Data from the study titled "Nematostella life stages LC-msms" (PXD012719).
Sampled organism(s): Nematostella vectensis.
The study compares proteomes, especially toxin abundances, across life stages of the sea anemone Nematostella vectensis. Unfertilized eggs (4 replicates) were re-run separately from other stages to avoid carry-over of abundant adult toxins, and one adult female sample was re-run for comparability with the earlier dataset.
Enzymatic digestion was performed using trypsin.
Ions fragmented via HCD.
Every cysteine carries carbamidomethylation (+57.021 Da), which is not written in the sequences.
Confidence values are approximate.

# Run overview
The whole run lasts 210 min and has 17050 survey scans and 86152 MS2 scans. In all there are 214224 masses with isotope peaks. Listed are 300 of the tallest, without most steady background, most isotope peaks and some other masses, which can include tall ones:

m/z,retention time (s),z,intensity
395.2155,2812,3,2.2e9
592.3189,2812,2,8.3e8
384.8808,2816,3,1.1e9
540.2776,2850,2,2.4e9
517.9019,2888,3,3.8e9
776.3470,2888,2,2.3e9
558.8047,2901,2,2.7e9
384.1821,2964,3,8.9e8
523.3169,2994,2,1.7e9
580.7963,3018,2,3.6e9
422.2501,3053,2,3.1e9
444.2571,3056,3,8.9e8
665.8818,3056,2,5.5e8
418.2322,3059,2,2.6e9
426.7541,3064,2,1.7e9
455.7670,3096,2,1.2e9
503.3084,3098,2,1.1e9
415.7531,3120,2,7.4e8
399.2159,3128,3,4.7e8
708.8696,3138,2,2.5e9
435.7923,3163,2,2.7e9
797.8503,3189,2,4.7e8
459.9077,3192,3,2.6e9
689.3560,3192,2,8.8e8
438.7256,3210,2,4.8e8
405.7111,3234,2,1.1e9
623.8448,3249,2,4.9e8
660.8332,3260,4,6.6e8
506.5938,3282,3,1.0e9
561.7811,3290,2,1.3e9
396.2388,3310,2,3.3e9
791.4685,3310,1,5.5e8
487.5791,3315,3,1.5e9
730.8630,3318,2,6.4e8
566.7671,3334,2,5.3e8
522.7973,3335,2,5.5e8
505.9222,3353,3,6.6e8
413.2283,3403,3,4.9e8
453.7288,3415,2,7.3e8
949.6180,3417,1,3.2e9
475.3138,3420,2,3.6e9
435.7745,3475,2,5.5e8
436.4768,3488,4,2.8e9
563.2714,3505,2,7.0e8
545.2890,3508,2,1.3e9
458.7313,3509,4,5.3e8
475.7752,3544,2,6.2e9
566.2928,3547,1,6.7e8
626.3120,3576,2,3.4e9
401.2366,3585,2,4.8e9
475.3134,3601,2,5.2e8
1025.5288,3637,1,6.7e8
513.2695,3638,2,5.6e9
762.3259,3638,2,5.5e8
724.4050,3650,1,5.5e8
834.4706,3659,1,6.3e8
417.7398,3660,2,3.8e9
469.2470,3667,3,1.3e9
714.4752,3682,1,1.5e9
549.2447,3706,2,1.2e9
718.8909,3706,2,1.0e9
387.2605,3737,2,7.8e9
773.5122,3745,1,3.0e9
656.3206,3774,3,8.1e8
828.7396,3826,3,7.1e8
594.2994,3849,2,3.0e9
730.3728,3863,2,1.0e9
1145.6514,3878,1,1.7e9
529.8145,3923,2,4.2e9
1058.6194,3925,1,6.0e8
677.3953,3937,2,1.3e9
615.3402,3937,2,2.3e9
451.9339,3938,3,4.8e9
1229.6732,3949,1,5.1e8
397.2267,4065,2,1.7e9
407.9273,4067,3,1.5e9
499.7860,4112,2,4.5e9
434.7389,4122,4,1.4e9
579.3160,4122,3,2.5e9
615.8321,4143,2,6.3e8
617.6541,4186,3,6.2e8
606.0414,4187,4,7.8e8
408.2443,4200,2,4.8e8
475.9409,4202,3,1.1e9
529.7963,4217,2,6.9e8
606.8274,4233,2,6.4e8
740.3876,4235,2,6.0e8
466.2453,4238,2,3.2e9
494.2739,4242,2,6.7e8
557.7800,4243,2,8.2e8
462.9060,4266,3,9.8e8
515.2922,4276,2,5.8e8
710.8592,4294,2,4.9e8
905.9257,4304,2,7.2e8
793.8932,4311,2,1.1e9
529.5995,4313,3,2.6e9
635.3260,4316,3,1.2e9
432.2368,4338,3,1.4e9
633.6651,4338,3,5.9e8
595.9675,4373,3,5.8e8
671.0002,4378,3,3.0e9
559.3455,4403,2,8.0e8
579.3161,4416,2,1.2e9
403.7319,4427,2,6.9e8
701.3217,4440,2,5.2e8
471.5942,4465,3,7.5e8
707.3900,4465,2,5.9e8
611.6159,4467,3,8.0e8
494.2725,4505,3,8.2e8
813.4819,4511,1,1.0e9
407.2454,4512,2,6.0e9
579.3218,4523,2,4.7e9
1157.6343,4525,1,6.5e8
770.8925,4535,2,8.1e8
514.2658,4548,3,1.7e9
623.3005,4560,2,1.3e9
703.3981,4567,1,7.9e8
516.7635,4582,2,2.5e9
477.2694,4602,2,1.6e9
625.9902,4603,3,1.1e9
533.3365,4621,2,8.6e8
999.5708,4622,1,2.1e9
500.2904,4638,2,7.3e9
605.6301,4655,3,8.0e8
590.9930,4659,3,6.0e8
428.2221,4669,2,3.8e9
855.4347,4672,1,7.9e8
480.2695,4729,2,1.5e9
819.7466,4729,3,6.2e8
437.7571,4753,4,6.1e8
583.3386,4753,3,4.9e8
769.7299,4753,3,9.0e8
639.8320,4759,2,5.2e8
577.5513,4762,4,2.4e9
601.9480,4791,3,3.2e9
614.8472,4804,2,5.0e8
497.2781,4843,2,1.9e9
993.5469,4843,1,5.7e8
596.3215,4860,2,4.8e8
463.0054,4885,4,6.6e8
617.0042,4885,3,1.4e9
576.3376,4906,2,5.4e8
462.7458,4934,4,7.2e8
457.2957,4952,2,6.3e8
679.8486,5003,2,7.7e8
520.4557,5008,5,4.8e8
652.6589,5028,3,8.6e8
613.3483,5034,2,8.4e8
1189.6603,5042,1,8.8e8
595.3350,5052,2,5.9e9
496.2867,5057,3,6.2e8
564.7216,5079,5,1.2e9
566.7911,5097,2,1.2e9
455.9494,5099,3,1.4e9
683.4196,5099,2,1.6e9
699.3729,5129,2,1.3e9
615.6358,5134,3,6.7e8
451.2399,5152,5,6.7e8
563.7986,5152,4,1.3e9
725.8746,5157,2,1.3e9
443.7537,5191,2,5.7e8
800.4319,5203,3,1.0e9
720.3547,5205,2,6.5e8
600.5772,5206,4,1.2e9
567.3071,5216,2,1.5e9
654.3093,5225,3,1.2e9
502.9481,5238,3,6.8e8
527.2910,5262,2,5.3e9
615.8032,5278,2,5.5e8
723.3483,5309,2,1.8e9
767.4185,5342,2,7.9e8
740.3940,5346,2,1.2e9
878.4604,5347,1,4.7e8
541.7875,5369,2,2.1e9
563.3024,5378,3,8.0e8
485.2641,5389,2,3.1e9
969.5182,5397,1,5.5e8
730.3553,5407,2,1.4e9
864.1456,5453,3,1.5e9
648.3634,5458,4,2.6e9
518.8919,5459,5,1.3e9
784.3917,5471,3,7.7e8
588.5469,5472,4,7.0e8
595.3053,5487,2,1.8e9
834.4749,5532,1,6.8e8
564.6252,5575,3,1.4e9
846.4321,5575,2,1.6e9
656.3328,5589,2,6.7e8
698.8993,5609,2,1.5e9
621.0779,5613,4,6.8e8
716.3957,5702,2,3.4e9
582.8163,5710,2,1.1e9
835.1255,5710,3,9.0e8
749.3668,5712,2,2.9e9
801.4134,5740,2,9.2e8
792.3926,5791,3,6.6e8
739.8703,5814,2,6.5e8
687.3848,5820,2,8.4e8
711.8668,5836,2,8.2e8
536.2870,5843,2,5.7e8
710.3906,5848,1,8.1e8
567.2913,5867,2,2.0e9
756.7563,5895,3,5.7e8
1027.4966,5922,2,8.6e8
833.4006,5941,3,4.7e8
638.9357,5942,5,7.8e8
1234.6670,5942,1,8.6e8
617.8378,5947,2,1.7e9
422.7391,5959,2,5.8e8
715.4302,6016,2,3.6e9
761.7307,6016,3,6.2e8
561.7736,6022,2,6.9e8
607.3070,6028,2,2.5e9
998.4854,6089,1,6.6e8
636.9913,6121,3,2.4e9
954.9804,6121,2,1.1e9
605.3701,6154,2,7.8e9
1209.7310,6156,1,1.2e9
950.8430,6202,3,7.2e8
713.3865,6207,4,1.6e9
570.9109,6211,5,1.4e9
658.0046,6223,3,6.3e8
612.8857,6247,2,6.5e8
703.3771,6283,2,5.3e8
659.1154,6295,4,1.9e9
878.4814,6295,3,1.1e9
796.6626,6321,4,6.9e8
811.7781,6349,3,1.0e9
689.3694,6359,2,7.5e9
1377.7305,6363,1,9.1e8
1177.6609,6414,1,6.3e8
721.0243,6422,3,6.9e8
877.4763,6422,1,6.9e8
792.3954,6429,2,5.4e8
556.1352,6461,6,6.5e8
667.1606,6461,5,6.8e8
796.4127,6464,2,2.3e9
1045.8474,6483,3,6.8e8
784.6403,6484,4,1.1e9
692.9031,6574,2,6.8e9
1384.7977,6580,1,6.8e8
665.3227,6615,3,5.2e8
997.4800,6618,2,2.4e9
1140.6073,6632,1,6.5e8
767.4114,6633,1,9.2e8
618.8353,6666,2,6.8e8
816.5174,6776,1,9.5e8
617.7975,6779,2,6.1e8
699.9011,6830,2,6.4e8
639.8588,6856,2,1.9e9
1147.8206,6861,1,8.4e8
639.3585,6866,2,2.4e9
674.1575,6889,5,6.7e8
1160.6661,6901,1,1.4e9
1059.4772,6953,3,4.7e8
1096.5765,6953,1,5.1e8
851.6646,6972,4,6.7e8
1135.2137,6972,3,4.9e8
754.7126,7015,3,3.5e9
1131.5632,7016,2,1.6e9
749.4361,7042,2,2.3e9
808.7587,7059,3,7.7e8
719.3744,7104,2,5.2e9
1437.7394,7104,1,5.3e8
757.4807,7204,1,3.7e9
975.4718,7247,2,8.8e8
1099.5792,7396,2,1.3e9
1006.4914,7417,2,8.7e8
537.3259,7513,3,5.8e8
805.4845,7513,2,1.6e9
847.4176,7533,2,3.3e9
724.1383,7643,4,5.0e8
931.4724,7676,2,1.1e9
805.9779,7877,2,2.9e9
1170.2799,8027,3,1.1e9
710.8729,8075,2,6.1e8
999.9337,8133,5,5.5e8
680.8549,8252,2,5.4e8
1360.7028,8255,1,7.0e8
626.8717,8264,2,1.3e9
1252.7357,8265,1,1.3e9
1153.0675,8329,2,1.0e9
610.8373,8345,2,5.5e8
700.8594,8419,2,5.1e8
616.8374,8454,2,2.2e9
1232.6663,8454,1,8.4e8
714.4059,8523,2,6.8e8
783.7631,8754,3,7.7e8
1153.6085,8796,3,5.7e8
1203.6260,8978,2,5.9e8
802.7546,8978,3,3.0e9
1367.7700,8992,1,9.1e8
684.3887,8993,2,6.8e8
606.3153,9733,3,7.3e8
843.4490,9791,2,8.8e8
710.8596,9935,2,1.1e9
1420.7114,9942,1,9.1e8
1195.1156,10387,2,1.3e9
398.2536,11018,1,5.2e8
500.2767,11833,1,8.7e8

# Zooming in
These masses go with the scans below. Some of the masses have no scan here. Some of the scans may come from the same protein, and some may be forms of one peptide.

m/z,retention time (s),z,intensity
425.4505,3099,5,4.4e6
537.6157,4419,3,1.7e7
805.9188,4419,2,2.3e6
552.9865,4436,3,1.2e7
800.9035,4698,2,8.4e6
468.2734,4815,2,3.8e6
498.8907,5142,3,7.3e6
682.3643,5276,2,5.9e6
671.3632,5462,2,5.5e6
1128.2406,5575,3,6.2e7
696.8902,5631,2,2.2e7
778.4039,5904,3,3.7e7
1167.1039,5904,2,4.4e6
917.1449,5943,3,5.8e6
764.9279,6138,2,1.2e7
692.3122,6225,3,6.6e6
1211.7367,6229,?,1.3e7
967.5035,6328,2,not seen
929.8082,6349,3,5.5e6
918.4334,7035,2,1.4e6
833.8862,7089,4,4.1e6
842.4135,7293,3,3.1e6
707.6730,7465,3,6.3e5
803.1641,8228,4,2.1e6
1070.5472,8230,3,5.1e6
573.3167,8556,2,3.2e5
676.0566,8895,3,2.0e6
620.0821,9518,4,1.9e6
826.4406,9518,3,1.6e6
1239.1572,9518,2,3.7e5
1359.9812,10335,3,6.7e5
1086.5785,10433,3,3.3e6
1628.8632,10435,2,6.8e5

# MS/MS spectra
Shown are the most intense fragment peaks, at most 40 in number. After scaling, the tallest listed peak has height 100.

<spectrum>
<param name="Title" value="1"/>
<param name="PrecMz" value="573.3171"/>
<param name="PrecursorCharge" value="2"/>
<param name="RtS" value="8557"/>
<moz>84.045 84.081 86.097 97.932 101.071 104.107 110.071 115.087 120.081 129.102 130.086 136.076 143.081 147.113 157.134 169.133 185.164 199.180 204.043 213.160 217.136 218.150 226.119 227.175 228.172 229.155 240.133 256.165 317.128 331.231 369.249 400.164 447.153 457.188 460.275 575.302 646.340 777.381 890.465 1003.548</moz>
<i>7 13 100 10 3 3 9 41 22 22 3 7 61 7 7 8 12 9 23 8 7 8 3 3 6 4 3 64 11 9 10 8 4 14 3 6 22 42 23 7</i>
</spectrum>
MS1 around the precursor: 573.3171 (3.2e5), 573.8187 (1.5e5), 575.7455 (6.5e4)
Call: not identified

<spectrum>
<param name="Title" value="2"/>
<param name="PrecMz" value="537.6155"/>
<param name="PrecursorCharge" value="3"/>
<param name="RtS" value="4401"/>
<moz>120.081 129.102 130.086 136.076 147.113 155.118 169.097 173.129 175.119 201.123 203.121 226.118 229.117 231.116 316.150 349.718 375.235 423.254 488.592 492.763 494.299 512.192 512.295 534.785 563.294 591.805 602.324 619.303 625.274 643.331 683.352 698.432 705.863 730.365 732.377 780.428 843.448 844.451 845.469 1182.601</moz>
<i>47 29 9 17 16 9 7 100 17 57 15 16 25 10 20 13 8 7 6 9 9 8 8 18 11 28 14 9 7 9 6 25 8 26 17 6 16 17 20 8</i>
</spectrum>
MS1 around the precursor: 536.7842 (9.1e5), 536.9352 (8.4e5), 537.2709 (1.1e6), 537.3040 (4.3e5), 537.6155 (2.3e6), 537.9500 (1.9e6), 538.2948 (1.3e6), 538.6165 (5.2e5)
Call: TVDIGGPQLSMHSIR (confidence 99%)
Assignments: 173.129 = a2, 175.119 = y1, 201.123 = b2, 226.118 = PQ internal, 229.117 = DI internal, 316.150 = b3, 375.235 = y3, 512.295 = y4, 534.785 = y9²⁺, 563.294 = y10²⁺, 591.805 = y11²⁺, 643.331 = y5, 705.863 = y13²⁺, 730.365 = y6, 843.448 = y7, 844.451 = y7+i, 1182.601 = y11

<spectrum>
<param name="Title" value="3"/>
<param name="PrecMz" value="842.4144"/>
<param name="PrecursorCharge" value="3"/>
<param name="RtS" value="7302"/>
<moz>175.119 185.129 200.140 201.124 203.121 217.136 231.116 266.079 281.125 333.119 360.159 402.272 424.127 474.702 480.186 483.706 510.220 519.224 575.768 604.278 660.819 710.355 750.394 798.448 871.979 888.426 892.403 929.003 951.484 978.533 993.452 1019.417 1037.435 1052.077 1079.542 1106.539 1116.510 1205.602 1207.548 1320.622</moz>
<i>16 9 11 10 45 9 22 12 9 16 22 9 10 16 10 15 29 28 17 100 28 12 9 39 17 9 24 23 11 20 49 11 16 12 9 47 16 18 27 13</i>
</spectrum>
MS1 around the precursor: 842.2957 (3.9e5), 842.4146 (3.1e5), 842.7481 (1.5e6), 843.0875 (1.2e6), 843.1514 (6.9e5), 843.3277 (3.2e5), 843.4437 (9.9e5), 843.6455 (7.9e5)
Call: DHLHDNFSALGLVLTDDEMAAIK (confidence 90%)
Assignments: 185.129 = AL internal, 402.272 = y4, 474.702 = b8-H2O²⁺, 483.706 = b8²⁺, 510.220 = b9-H2O²⁺, 519.224 = b9²⁺, 575.768 = b10²⁺, 604.278 = b11²⁺, 660.819 = b12²⁺, 710.355 = b13²⁺, 892.403 = y8, 993.452 = y9, 1019.417 = b9-H2O, 1037.435 = b9, 1106.539 = y10, 1205.602 = y11, 1207.548 = b11, 1320.622 = b12

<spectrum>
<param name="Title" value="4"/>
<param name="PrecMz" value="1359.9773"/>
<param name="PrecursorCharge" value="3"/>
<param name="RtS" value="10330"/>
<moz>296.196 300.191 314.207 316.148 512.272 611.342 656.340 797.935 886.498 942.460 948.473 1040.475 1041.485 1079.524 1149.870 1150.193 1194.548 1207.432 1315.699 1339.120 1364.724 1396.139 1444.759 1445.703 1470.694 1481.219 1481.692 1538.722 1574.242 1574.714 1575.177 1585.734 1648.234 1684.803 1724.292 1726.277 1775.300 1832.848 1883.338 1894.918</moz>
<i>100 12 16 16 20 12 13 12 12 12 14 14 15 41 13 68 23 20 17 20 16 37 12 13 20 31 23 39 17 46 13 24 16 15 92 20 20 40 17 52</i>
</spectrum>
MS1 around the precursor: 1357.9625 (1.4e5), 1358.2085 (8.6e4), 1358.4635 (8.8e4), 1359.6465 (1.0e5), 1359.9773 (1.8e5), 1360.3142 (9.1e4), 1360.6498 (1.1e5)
Call: LTVVDTPGFADAVDNTYSWEPIVDYIDHQFESYLR picked at isotope +2 (confidence 55%); else LTVVDTPGFADAVDN(deam)TYSWEPIVDYIDHQFESYLR picked at isotope +1 (confidence 35%)
The extra dalton could be deamidation or an isotope peak.
Assignments (best match): 296.196 = b3-H2O, 300.191 = TVV internal, 314.207 = b3, 316.148 = VDT internal, 611.342 = b6-H2O, 942.460 = y7, 1079.524 = y8, 1194.548 = y9, 1470.694 = y11, 1585.734 = y12, 1684.803 = y13, 1724.292 = y29²⁺, 1894.918 = y15

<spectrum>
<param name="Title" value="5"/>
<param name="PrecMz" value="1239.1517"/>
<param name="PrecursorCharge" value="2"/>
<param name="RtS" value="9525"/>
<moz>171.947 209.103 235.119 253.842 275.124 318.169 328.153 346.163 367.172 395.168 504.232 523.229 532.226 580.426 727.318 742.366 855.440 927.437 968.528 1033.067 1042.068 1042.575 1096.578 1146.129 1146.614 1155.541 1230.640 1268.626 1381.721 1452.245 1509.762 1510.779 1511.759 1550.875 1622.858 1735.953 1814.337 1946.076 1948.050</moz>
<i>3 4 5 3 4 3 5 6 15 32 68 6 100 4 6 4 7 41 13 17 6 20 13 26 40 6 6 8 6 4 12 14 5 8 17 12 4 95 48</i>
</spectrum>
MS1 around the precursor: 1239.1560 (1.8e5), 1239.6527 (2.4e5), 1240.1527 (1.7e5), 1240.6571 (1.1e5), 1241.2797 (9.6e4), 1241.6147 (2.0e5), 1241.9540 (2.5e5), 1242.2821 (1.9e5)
Call: ADAHHPLLIQLILDSLGFTCSR (confidence 99%)
Assignments: 209.103 = AH internal, 235.119 = HP internal, 275.124 = HH internal, 346.163 = AHH internal, 367.172 = a4, 395.168 = b4, 504.232 = a5, 523.229 = y4, 532.226 = b5, 727.318 = y6, 742.366 = b7, 855.440 = b8, 927.437 = y8, 968.528 = b9, 1033.067 = y18-H2O²⁺, 1042.068 = y18²⁺, 1096.578 = b10, 1146.129 = y20²⁺, 1155.541 = y10, 1230.640 = p-NH3²⁺, 1268.626 = y11, 1381.721 = y12, 1509.762 = y13, 1550.875 = b14, 1622.858 = y14, 1735.953 = y15, 1946.076 = y17

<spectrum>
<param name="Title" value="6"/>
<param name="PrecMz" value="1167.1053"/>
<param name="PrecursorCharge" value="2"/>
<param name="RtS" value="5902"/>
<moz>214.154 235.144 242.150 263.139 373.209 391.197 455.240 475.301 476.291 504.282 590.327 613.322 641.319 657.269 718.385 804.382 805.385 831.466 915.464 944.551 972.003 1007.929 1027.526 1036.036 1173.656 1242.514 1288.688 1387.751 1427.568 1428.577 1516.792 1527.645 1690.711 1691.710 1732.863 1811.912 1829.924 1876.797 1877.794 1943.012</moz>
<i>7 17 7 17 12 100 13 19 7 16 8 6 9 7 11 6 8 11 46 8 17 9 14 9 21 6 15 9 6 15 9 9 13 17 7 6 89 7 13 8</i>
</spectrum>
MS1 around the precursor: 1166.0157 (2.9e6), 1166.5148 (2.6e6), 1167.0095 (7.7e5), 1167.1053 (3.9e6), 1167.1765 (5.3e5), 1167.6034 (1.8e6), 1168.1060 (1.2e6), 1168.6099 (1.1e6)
Call: YVQLPSEEVDTQLLQDATRK (confidence 99%)
Assignments: 214.154 = QL-CO internal, 235.144 = a2, 242.150 = QL internal, 263.139 = b2, 391.197 = b3, 475.301 = y4, 504.282 = b4, 590.327 = y5, 657.269 = PSEEVD internal, 718.385 = y6, 831.466 = y7, 915.464 = y16²⁺, 944.551 = y8, 972.003 = y17²⁺, 1036.036 = y18²⁺, 1173.656 = y10, 1288.688 = y11, 1387.751 = y12, 1516.792 = y13, 1732.863 = y15, 1811.912 = y16-H2O, 1829.924 = y16, 1943.012 = y17

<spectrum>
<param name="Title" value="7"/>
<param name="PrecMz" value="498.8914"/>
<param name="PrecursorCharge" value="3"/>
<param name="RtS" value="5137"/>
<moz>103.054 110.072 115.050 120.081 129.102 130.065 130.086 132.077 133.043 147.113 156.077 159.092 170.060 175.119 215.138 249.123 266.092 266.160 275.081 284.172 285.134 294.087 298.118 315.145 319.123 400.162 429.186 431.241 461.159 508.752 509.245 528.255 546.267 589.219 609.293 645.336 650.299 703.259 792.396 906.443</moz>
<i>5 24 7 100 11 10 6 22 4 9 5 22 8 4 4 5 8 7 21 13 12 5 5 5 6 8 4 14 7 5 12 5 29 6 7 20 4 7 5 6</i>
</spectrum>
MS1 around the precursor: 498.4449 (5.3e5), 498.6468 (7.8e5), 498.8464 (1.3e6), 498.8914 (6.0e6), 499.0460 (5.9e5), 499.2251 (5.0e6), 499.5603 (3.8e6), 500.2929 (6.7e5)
Call: NCWQNFVDFHK (confidence 99%)
Assignments: 110.072 = imm H, 120.081 = imm F, 129.102 = y1-H2O, 130.086 = y1-NH3, 133.043 = imm C(cam), 147.113 = y1, 159.092 = imm W, 266.160 = y2-H2O, 275.081 = b2, 284.172 = y2, 285.134 = FH internal, 315.145 = WQ internal, 400.162 = DFH internal, 429.186 = WQN internal, 431.241 = y3, 461.159 = b3, 508.752 = y8-H2O²⁺, 509.245 = y8-NH3²⁺, 528.255 = y4-H2O, 546.267 = y4, 589.219 = b4, 645.336 = y5, 703.259 = b5, 792.396 = y6, 906.443 = y7

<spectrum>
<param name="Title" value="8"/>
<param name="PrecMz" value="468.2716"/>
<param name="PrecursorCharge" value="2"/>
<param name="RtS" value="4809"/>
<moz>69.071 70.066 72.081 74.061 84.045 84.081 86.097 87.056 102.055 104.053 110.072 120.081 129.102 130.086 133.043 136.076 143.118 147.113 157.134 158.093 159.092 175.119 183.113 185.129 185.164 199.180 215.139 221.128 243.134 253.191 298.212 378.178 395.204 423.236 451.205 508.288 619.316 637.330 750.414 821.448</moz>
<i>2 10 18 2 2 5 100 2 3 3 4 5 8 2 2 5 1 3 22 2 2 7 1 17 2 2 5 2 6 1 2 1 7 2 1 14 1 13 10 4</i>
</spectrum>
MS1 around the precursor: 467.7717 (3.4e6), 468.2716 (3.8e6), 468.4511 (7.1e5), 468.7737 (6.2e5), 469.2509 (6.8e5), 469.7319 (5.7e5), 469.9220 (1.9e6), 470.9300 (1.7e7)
Call: LAIELGYR picked at isotope +1 (confidence 99%)
Assignments: 84.045 = imm E-H2O, 86.097 = imm L/I, 102.055 = imm E, 136.076 = imm Y, 157.134 = a2, 158.093 = y1-NH3, 175.119 = y1, 185.129 = b2, 215.139 = IE-CO internal, 243.134 = IE internal, 298.212 = b3, 378.178 = y3-NH3, 395.204 = y3, 508.288 = y4, 619.316 = y5-H2O, 637.330 = y5, 750.414 = y6, 821.448 = y7

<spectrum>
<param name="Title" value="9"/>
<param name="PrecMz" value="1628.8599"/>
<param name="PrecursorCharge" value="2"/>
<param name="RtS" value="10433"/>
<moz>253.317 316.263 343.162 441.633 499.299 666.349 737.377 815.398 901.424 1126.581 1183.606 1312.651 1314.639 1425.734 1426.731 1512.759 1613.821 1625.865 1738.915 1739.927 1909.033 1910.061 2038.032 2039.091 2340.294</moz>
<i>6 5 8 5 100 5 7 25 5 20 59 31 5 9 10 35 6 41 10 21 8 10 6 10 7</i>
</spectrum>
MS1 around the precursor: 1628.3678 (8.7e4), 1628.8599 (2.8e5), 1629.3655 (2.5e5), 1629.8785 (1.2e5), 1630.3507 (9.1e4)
Call: LDNLLNAYTSLEGLILSLEGPTINSDPNIR picked at isotope +1 (confidence 85%)
Assignments: 343.162 = b3, 499.299 = y4, 666.349 = b6-NH3, 737.377 = b7-NH3, 815.398 = y7, 1126.581 = y10, 1183.606 = y11, 1312.651 = y12, 1425.734 = y13, 1426.731 = y13+i, 1512.759 = y14, 1613.821 = b15-NH3, 1625.865 = y15, 1738.915 = y16, 1739.927 = y16+i, 1909.033 = y18

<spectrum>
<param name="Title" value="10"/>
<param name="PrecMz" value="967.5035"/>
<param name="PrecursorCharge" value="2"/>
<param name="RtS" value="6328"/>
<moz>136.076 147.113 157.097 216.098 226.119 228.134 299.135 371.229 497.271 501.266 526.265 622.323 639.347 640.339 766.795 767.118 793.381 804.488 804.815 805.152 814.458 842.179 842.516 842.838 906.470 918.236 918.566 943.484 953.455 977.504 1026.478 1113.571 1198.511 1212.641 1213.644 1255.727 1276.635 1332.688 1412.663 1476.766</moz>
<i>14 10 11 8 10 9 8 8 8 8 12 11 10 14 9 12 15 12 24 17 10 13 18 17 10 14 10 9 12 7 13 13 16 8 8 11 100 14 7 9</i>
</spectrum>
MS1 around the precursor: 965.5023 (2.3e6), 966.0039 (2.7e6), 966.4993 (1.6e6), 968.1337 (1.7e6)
Call: LNTGASIPAMALGTWQSSK picked at isotope +1 (confidence 90%)
Assignments: 147.113 = y1, 216.098 = GAS internal, 228.134 = b2, 526.265 = b6-H2O, 639.347 = b7-H2O, 793.381 = y7, 906.470 = y8, 977.504 = y9, 1276.635 = y12

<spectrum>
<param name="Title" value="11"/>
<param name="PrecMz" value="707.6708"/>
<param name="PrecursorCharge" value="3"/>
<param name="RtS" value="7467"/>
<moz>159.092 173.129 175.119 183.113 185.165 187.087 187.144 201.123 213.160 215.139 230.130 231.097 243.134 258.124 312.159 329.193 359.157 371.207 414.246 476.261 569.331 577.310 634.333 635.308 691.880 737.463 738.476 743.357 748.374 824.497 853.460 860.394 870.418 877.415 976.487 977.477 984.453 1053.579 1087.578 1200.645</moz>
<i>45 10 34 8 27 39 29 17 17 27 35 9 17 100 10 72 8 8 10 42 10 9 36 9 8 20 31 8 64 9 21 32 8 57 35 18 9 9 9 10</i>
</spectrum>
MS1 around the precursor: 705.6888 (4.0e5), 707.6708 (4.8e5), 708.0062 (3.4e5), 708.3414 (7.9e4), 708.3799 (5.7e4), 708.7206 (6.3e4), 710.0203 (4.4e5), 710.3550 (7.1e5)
Call: AWIETWTEQVENGTFPGR (confidence 99%)
Assignments: 159.092 = imm W, 175.119 = y1, 215.139 = IE-CO internal, 230.130 = a2, 231.097 = ET internal, 243.134 = IE internal, 258.124 = b2, 329.193 = y3, 359.157 = TEQ internal, 371.207 = b3, 476.261 = y4, 577.310 = y5, 634.333 = y6, 748.374 = y7, 860.394 = y8-NH3, 870.418 = b7-H2O, 877.415 = y8, 976.487 = y9

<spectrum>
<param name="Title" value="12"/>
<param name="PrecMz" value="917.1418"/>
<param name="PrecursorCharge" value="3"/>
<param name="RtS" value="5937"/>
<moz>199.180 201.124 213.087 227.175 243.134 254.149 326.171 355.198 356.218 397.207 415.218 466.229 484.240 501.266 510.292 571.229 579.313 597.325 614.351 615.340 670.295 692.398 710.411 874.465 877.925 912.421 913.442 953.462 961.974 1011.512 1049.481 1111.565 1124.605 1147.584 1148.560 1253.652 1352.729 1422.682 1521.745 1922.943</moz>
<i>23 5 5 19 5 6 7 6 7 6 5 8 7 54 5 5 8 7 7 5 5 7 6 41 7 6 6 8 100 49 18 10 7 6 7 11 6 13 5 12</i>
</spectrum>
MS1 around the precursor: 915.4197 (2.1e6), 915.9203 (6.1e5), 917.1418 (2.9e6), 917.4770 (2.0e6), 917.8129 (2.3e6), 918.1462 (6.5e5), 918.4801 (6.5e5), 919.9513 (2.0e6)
Call: LLETASIVPACNQVELHPYLPQEK (confidence 99%)
Assignments: 199.180 = a2, 201.124 = SI internal, 227.175 = b2, 243.134 = LE internal, 356.218 = b3, 415.218 = LETA internal, 484.240 = y4-NH3, 501.266 = y4, 510.292 = b5-H2O, 571.229 = PACNQ internal, 597.325 = b6-H2O, 614.351 = y5, 615.340 = b6, 670.295 = PACNQV internal, 710.411 = b7-H2O, 874.465 = y7, 877.925 = y14²⁺, 913.442 = y15²⁺, 953.462 = y16-NH3²⁺, 961.974 = y16²⁺, 1011.512 = y8, 1111.565 = y19²⁺, 1124.605 = y9, 1253.652 = y10, 1352.729 = y11, 1922.943 = y16

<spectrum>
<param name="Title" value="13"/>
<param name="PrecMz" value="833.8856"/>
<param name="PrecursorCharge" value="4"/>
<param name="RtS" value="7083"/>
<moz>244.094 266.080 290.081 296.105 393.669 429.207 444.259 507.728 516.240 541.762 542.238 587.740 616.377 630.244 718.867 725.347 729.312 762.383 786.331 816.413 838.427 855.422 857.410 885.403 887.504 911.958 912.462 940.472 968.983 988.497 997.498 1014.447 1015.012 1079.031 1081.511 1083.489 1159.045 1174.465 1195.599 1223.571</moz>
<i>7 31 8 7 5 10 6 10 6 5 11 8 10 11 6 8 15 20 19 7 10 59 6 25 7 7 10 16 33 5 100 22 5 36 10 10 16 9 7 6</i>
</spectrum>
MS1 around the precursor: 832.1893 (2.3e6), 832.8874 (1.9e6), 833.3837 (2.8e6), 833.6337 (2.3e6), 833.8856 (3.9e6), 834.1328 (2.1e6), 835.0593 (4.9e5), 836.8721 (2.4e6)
Call: CGFHQVGVECYGGGIWSTWFDRDLTVAGR picked at isotope +2 (confidence 99%)
Assignments: 290.081 = EC internal, 393.669 = b7²⁺, 444.259 = y8²⁺, 507.728 = b9²⁺, 587.740 = b10²⁺, 616.377 = y6, 630.244 = b5, 718.867 = y12²⁺, 729.312 = b6, 762.383 = y13²⁺, 786.331 = b7, 855.422 = y14²⁺, 857.410 = a8, 885.403 = b8, 887.504 = y8, 911.958 = y15²⁺, 912.462 = y15²⁺+i, 940.472 = y16²⁺, 968.983 = y17²⁺, 988.497 = y18-H2O²⁺, 997.498 = y18²⁺, 1014.447 = b9, 1079.031 = y19²⁺, 1159.045 = y20²⁺, 1174.465 = b10, 1223.571 = y21²⁺

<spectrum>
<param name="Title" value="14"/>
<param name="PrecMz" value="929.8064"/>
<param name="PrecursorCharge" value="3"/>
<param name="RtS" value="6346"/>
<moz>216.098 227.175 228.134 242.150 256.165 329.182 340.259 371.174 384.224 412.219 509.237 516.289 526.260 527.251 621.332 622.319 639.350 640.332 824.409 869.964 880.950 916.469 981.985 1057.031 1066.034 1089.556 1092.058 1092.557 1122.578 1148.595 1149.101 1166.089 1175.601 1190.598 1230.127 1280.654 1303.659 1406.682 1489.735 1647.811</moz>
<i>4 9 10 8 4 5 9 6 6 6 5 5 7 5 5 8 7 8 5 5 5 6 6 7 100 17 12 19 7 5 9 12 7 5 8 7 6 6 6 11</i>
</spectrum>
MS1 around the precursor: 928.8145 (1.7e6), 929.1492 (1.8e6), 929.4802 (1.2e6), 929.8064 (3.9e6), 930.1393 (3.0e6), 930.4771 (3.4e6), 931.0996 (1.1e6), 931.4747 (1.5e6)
Call: LNTGASIPAMALGTWQSSKEEVGNAVR (confidence 99%)
Assignments: 216.098 = NT internal, 228.134 = b2, 242.150 = ALG internal, 329.182 = b3, 371.174 = PAMA internal, 516.289 = y5, 526.260 = b6-H2O, 527.251 = b6-NH3, 639.350 = b7-H2O, 640.332 = b7-NH3, 824.409 = y15²⁺, 880.950 = y16²⁺, 916.469 = y17²⁺, 981.985 = y18²⁺, 1057.031 = y20-H2O²⁺, 1066.034 = y20²⁺, 1122.578 = y21²⁺, 1166.089 = y22²⁺, 1175.601 = y11, 1230.127 = y24²⁺, 1280.654 = y25²⁺, 1303.659 = y12, 1489.735 = y13, 1647.811 = y15

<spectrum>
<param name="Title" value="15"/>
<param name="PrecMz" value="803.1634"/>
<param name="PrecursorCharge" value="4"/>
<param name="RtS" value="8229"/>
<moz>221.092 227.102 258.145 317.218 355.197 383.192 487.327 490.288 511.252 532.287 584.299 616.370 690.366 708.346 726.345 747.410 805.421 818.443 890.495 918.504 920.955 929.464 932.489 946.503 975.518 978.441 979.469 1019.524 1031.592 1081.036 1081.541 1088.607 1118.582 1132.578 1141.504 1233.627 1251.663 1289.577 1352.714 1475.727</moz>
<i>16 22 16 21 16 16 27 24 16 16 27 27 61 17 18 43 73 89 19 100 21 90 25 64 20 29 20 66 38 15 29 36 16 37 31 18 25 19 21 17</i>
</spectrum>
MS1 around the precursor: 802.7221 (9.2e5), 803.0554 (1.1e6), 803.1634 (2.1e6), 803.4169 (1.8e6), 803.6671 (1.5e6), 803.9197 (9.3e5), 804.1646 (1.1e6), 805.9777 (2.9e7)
Call: LPHSIAEGIIGYTPEGVQNTWQAMEGLVAK (confidence 99%)
Assignments: 221.092 = GY internal, 227.102 = PE internal, 317.218 = y3, 383.192 = PEGV internal, 487.327 = y5, 511.252 = PEGVQ internal, 616.370 = y6, 747.410 = y7, 805.421 = b8, 818.443 = y8, 918.504 = b9, 920.955 = y17-NH3²⁺, 929.464 = y17²⁺, 946.503 = y9, 1031.592 = b10, 1081.036 = y20-H2O²⁺, 1081.541 = y20-H2O²⁺+i, 1088.607 = b11, 1132.578 = y10, 1233.627 = y11, 1251.663 = b12, 1352.714 = b13, 1475.727 = y13

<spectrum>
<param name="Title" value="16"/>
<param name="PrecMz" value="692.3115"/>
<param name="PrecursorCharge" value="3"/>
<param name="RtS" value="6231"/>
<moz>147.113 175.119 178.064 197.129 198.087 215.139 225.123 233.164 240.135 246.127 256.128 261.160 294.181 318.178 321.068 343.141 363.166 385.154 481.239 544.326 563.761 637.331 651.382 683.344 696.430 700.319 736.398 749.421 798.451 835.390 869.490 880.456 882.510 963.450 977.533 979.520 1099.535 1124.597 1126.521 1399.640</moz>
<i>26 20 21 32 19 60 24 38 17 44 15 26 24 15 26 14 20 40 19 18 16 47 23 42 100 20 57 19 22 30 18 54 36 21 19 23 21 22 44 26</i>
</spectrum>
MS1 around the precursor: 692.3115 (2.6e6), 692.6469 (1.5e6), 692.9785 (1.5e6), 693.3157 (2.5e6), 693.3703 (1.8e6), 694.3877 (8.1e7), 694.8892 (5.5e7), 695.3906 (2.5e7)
Call: ELCCISSVYQCMHLFK (confidence 90%)
Assignments: 147.113 = y1, 215.139 = a2, 225.123 = b2-H2O, 294.181 = y2, 385.154 = b3-H2O, 544.326 = y4, 563.761 = y8²⁺, 700.319 = y11²⁺, 835.390 = y6, 963.450 = y7, 1126.521 = y8, 1399.640 = y11

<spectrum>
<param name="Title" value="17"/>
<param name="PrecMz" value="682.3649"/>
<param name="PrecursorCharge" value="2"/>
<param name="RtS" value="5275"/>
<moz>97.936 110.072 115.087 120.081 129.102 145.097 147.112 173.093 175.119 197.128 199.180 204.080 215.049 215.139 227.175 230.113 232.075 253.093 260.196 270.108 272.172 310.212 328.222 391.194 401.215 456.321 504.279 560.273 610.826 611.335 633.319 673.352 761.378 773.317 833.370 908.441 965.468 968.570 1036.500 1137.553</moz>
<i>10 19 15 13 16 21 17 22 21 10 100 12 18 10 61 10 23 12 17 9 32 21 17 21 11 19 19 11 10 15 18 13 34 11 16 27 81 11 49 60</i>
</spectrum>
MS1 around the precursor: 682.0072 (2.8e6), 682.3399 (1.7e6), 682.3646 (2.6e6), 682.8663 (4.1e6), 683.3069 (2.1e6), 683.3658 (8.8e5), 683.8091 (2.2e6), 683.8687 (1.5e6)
Call: LLTAGFQELSER (confidence 99%)
Assignments: 120.081 = imm F, 145.097 = TA-CO internal, 173.093 = TA internal, 175.119 = y1, 197.128 = LT-H2O internal, 199.180 = a2, 215.139 = LT internal, 227.175 = b2, 230.113 = TAG internal, 310.212 = b3-H2O, 328.222 = b3, 391.194 = y3, 504.279 = y4, 560.273 = y10-H2O²⁺, 633.319 = y5, 673.352 = p-H2O²⁺, 761.378 = y6, 908.441 = y7, 965.468 = y8, 1036.500 = y9, 1137.553 = y10

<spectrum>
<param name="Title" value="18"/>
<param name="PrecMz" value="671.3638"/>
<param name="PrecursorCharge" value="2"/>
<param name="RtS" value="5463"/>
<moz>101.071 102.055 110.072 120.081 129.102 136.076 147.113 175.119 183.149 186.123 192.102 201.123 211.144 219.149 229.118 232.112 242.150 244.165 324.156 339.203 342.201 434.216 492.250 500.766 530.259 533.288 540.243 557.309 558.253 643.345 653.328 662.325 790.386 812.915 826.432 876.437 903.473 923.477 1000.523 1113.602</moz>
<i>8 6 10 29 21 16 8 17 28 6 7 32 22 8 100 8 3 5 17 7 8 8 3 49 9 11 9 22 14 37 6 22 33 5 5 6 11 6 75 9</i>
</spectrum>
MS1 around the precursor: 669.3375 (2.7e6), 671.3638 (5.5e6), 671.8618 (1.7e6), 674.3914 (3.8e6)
Call: VELPLQEVCVR (confidence 99%)
Assignments: 101.071 = imm Q, 102.055 = imm E, 175.119 = y1, 183.149 = LP-CO internal, 201.123 = a2, 211.144 = LP internal, 229.118 = b2, 242.150 = LQ internal, 339.203 = PLQ internal, 342.201 = b3, 434.216 = y3, 492.250 = y8-NH3²⁺, 500.766 = y8²⁺, 533.288 = y4, 557.309 = y9²⁺, 662.325 = y5, 790.386 = y6, 903.473 = y7, 1000.523 = y8, 1113.602 = y9

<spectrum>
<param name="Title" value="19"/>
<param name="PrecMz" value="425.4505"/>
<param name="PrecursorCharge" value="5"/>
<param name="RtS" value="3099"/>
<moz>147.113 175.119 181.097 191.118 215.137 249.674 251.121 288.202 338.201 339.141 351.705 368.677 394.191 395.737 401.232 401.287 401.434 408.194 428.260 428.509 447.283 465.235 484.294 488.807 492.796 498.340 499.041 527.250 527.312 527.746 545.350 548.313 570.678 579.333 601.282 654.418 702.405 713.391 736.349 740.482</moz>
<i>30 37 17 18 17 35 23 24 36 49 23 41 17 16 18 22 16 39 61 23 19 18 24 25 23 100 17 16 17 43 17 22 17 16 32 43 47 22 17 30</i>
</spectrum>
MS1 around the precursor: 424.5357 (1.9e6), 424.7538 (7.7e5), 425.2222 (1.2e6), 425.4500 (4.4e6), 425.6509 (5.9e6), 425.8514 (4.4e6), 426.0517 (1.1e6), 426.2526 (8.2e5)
Call: NNGKLEQHLIHVNKPILR (confidence 99%)
Assignments: 175.119 = y1, 249.674 = y4²⁺, 288.202 = y2, 401.287 = y3, 447.283 = y11³⁺, 488.807 = y8²⁺, 498.340 = y4, 545.350 = y9²⁺, 570.678 = y14³⁺, 740.482 = y6

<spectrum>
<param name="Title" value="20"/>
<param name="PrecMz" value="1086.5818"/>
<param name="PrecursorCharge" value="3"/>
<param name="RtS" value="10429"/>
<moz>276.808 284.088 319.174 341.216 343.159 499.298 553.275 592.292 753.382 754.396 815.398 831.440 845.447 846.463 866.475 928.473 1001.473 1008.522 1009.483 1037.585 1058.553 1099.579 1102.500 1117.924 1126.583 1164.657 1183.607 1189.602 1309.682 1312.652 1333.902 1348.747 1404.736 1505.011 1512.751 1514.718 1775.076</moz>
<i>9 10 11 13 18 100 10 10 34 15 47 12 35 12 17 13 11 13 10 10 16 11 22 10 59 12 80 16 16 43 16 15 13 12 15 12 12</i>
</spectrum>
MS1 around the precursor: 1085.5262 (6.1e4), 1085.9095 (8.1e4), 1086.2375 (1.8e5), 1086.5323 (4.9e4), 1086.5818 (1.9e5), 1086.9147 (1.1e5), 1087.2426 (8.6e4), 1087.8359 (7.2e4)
Call: LDNLLNAYTSLEGLILSLEGPTINSDPNIR picked at isotope +2 (confidence 90%)
Assignments: 341.216 = NLL internal, 343.159 = b3, 499.298 = y4, 754.396 = b7, 815.398 = y7, 928.473 = y8, 1126.583 = y10, 1183.607 = y11, 1312.652 = y12, 1512.751 = y14

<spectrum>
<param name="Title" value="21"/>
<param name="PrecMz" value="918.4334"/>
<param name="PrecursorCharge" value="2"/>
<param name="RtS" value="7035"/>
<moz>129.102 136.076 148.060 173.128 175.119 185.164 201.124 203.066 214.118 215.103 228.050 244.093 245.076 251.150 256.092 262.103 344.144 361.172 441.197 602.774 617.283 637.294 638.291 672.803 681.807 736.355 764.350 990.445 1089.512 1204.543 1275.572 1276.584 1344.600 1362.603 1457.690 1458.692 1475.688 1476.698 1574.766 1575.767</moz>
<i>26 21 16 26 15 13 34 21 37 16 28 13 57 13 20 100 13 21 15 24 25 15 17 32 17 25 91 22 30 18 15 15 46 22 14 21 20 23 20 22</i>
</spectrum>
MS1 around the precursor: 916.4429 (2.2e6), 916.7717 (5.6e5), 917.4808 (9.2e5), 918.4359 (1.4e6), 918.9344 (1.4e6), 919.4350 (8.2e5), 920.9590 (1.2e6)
Call: GFFQHFPEVDASLVNE (confidence 99%)
Assignments: 148.060 = y1, 173.128 = SL-CO internal, 201.124 = SL internal, 214.118 = VN internal, 215.103 = VD internal, 244.093 = y2-H2O, 245.076 = y2-NH3, 262.103 = y2, 344.144 = y3-NH3, 361.172 = y3, 441.197 = PEVD internal, 602.774 = b10²⁺, 617.283 = b5, 638.291 = b11²⁺, 672.803 = b12-H2O²⁺, 681.807 = b12²⁺, 736.355 = a6, 764.350 = b6, 990.445 = b8, 1089.512 = b9, 1204.543 = b10, 1275.572 = b11, 1276.584 = b11+i, 1344.600 = b12-H2O, 1362.603 = b12, 1457.690 = b13-H2O, 1458.692 = b13-H2O+i, 1475.688 = b13, 1476.698 = b13+i, 1574.766 = b14, 1575.767 = b14+i

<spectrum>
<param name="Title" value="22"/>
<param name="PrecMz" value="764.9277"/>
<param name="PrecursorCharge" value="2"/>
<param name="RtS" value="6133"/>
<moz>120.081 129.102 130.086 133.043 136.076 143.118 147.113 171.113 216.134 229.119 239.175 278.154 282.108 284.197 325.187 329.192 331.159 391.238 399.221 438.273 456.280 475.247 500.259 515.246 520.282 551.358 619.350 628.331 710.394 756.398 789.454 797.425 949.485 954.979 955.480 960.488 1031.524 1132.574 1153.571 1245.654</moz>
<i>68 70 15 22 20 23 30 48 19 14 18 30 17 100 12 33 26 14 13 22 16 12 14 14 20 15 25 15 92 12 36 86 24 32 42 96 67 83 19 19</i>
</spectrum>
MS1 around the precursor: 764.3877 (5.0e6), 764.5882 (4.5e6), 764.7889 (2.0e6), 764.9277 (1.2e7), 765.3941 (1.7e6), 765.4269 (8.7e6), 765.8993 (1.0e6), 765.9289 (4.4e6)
Call: GILLTAYSPLGNPGR (confidence 99%)
Assignments: 136.076 = imm Y, 143.118 = a2, 171.113 = b2, 284.197 = b3, 329.192 = y3, 399.221 = y8²⁺, 500.259 = y5, 551.358 = b6-H2O, 710.394 = y7, 797.425 = y8, 960.488 = y9, 1031.524 = y10, 1132.574 = y11, 1245.654 = y12

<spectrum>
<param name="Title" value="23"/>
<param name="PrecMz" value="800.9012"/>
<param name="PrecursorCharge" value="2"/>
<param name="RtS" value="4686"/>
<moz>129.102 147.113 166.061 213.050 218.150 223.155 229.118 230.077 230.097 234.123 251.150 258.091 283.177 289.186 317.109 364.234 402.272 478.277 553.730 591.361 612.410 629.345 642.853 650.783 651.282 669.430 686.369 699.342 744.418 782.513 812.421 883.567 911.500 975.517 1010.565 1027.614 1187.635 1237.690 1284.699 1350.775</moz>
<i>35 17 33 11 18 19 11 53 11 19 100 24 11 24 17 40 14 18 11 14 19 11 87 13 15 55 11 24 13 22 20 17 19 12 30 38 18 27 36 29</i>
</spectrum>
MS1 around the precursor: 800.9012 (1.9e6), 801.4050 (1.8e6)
Call: NDSPCGSTIGPILAAK (confidence 99%)
Assignments: 129.102 = y1-H2O, 147.113 = y1, 213.050 = b2-NH3, 218.150 = y2, 230.077 = b2, 230.097 = PC-CO internal, 258.091 = PC internal, 289.186 = y3, 317.109 = b3, 402.272 = y4, 612.410 = y6, 642.853 = y13²⁺, 669.430 = y7, 686.369 = y14²⁺, 782.513 = y8, 883.567 = y9, 1027.614 = y11, 1187.635 = y12, 1284.699 = y13

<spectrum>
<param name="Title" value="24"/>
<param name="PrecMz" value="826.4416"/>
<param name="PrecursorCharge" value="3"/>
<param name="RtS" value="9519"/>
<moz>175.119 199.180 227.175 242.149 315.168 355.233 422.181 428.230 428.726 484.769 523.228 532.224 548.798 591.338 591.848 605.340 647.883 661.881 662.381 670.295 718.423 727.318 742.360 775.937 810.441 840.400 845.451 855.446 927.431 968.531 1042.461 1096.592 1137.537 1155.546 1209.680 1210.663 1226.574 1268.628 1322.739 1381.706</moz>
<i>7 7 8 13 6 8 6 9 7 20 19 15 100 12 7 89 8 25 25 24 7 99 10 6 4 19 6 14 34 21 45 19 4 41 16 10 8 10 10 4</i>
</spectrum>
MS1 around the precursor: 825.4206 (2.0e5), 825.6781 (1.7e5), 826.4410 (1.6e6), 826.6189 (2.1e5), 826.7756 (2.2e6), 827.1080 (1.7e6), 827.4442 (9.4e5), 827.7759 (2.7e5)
The same neutral mass as scan 5, at another charge and at about the same time. The peaks in common include that scan's b9, b10, y4, y6, y8, y10, y11 and y12.
Call: ADAHHPLLIQLILDSLGFTCSR (confidence 90%)
Assignments: 175.119 = y1, 199.180 = LL-CO internal, 227.175 = LL internal, 242.149 = IQ internal, 355.233 = LIQ internal, 422.181 = y3, 428.230 = b8²⁺, 484.769 = b9²⁺, 523.228 = y4, 532.224 = b5, 548.798 = b10²⁺, 605.340 = b11²⁺, 661.881 = b12²⁺, 662.381 = b12²⁺+i, 670.295 = y5, 718.423 = b13²⁺, 727.318 = y6, 742.360 = b7, 775.937 = b14²⁺, 810.441 = b15-H2O²⁺, 840.400 = y7, 855.446 = b8, 927.431 = y8, 968.531 = b9, 1042.461 = y9, 1096.592 = b10, 1137.537 = y10-H2O, 1155.546 = y10, 1209.680 = b11, 1268.628 = y11, 1381.706 = y12

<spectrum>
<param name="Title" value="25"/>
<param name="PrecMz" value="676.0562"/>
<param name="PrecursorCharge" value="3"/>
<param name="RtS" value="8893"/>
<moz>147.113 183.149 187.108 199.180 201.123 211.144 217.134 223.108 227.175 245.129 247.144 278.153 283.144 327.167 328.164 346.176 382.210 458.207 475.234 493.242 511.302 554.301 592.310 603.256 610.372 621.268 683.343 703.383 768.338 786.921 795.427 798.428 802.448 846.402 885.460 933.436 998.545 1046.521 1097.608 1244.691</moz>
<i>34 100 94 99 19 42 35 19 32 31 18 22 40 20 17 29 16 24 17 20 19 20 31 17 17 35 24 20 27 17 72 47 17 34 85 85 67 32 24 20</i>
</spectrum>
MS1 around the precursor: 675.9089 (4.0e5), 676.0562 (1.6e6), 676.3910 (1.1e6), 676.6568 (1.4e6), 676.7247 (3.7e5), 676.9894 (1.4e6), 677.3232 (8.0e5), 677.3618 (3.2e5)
Call: LLPLPFTFVLSGMVNHLK (confidence 99%)
Assignments: 147.113 = y1, 199.180 = a2, 227.175 = b2, 328.164 = PFT-H2O internal, 346.176 = PFT internal, 493.242 = PFTF internal, 511.302 = y4, 592.310 = PFTFV internal, 610.372 = y5, 703.383 = PLPFTF internal, 786.921 = y14-NH3²⁺, 795.427 = y14²⁺, 798.428 = y7, 885.460 = y8, 998.545 = y9, 1097.608 = y10, 1244.691 = y11
Further peaks fit a co-eluting peptide: DVPGTAMYFLSYEYLMK, 3+, precursor 676.65. Ions: 278.153 = y2, 554.301 = y4, 683.343 = y5, 846.402 = y6, 933.436 = y7, 1046.521 = y8

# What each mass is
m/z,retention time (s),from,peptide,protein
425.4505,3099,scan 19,NNGKLEQHLIHVNKPILR,Aspartyl aminopeptidase (A7RHL4)
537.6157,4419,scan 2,TVDIGGPQLSMHSIR,Aspartyl aminopeptidase (A7RHL4)
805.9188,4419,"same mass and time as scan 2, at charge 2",TVDIGGPQLSMHSIR,Aspartyl aminopeptidase (A7RHL4)
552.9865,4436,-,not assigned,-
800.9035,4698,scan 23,NDSPCGSTIGPILAAK,Aspartyl aminopeptidase (A7RHL4)
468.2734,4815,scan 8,LAIELGYR picked at isotope +1,NADP-dependent oxidoreductase domain-containing protein (A7SIT3)
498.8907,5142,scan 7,NCWQNFVDFHK,Cytochrome c oxidase subunit (A7RJL7)
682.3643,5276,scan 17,LLTAGFQELSER,Aspartyl aminopeptidase (A7RHL4)
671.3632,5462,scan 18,VELPLQEVCVR,Aspartyl aminopeptidase (A7RHL4)
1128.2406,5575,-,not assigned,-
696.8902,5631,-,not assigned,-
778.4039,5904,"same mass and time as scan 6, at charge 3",YVQLPSEEVDTQLLQDATRK,U6 snRNA-associated Sm-like protein LSm2 (A7SNR1)
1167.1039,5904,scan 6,YVQLPSEEVDTQLLQDATRK,U6 snRNA-associated Sm-like protein LSm2 (A7SNR1)
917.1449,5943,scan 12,LLETASIVPACNQVELHPYLPQEK,NADP-dependent oxidoreductase domain-containing protein (A7SIT3)
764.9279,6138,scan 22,GILLTAYSPLGNPGR,NADP-dependent oxidoreductase domain-containing protein (A7SIT3)
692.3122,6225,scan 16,ELCCISSVYQCMHLFK,Aspartyl aminopeptidase (A7RHL4)
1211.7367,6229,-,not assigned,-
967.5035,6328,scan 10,LNTGASIPAMALGTWQSSK picked at isotope +1,NADP-dependent oxidoreductase domain-containing protein (A7SIT3)
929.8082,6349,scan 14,LNTGASIPAMALGTWQSSKEEVGNAVR,NADP-dependent oxidoreductase domain-containing protein (A7SIT3)
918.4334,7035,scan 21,GFFQHFPEVDASLVNE,Aspartyl aminopeptidase (A7RHL4)
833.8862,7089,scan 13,CGFHQVGVECYGGGIWSTWFDRDLTVAGR picked at isotope +2,Aspartyl aminopeptidase (A7RHL4)
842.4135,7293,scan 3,DHLHDNFSALGLVLTDDEMAAIK,NADP-dependent oxidoreductase domain-containing protein (A7SIT3)
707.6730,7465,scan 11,AWIETWTEQVENGTFPGR,Cytochrome c oxidase subunit (A7RJL7)
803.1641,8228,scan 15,LPHSIAEGIIGYTPEGVQNTWQAMEGLVAK,NADP-dependent oxidoreductase domain-containing protein (A7SIT3)
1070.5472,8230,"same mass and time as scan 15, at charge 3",LPHSIAEGIIGYTPEGVQNTWQAMEGLVAK,NADP-dependent oxidoreductase domain-containing protein (A7SIT3)
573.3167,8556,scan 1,not assigned,-
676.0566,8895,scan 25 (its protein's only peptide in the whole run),LLPLPFTFVLSGMVNHLK,Mitochondrial import receptor subunit TOM40 homolog (A7S6J4) (rests on one peptide)
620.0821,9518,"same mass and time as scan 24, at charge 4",ADAHHPLLIQLILDSLGFTCSR,Aspartyl aminopeptidase (A7RHL4)
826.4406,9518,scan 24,ADAHHPLLIQLILDSLGFTCSR,Aspartyl aminopeptidase (A7RHL4)
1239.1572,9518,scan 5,ADAHHPLLIQLILDSLGFTCSR,Aspartyl aminopeptidase (A7RHL4)
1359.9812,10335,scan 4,LTVVDTPGFADAVDNTYSWEPIVDYIDHQFESYLR picked at isotope +2 (uncertain),Septin (A7RLX3)
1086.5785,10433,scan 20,LDNLLNAYTSLEGLILSLEGPTINSDPNIR picked at isotope +2,Aspartyl aminopeptidase (A7RHL4)
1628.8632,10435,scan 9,LDNLLNAYTSLEGLILSLEGPTINSDPNIR picked at isotope +1,Aspartyl aminopeptidase (A7RHL4)

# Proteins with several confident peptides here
- Scans 2, 5, 9, 13, 16, 17, 18, 19, 20, 21, 23 and 24: 10 peptides of Aspartyl aminopeptidase (NEMVEDRAFT_v1g238321, A7RHL4). These scans cover residues 36-47, 105-133, 138-155, 209-230, 261-290, 394-420 and 425-471 of its 471 residues.
- Scans 3, 8, 10, 12, 14, 15 and 22: 7 peptides of NADP-dependent oxidoreductase domain-containing protein (NEMVEDRAFT_v1g190239, A7SIT3). These scans cover residues 10-44, 125-154, 173-196, 205-219 and 272-294 of its 323 residues.
- Scans 7 and 11: 2 peptides of Cytochrome c oxidase subunit (NEMVEDRAFT_v1g236414, A7RJL7). These scans cover residues 28-38 and 64-81 of its 82 residues.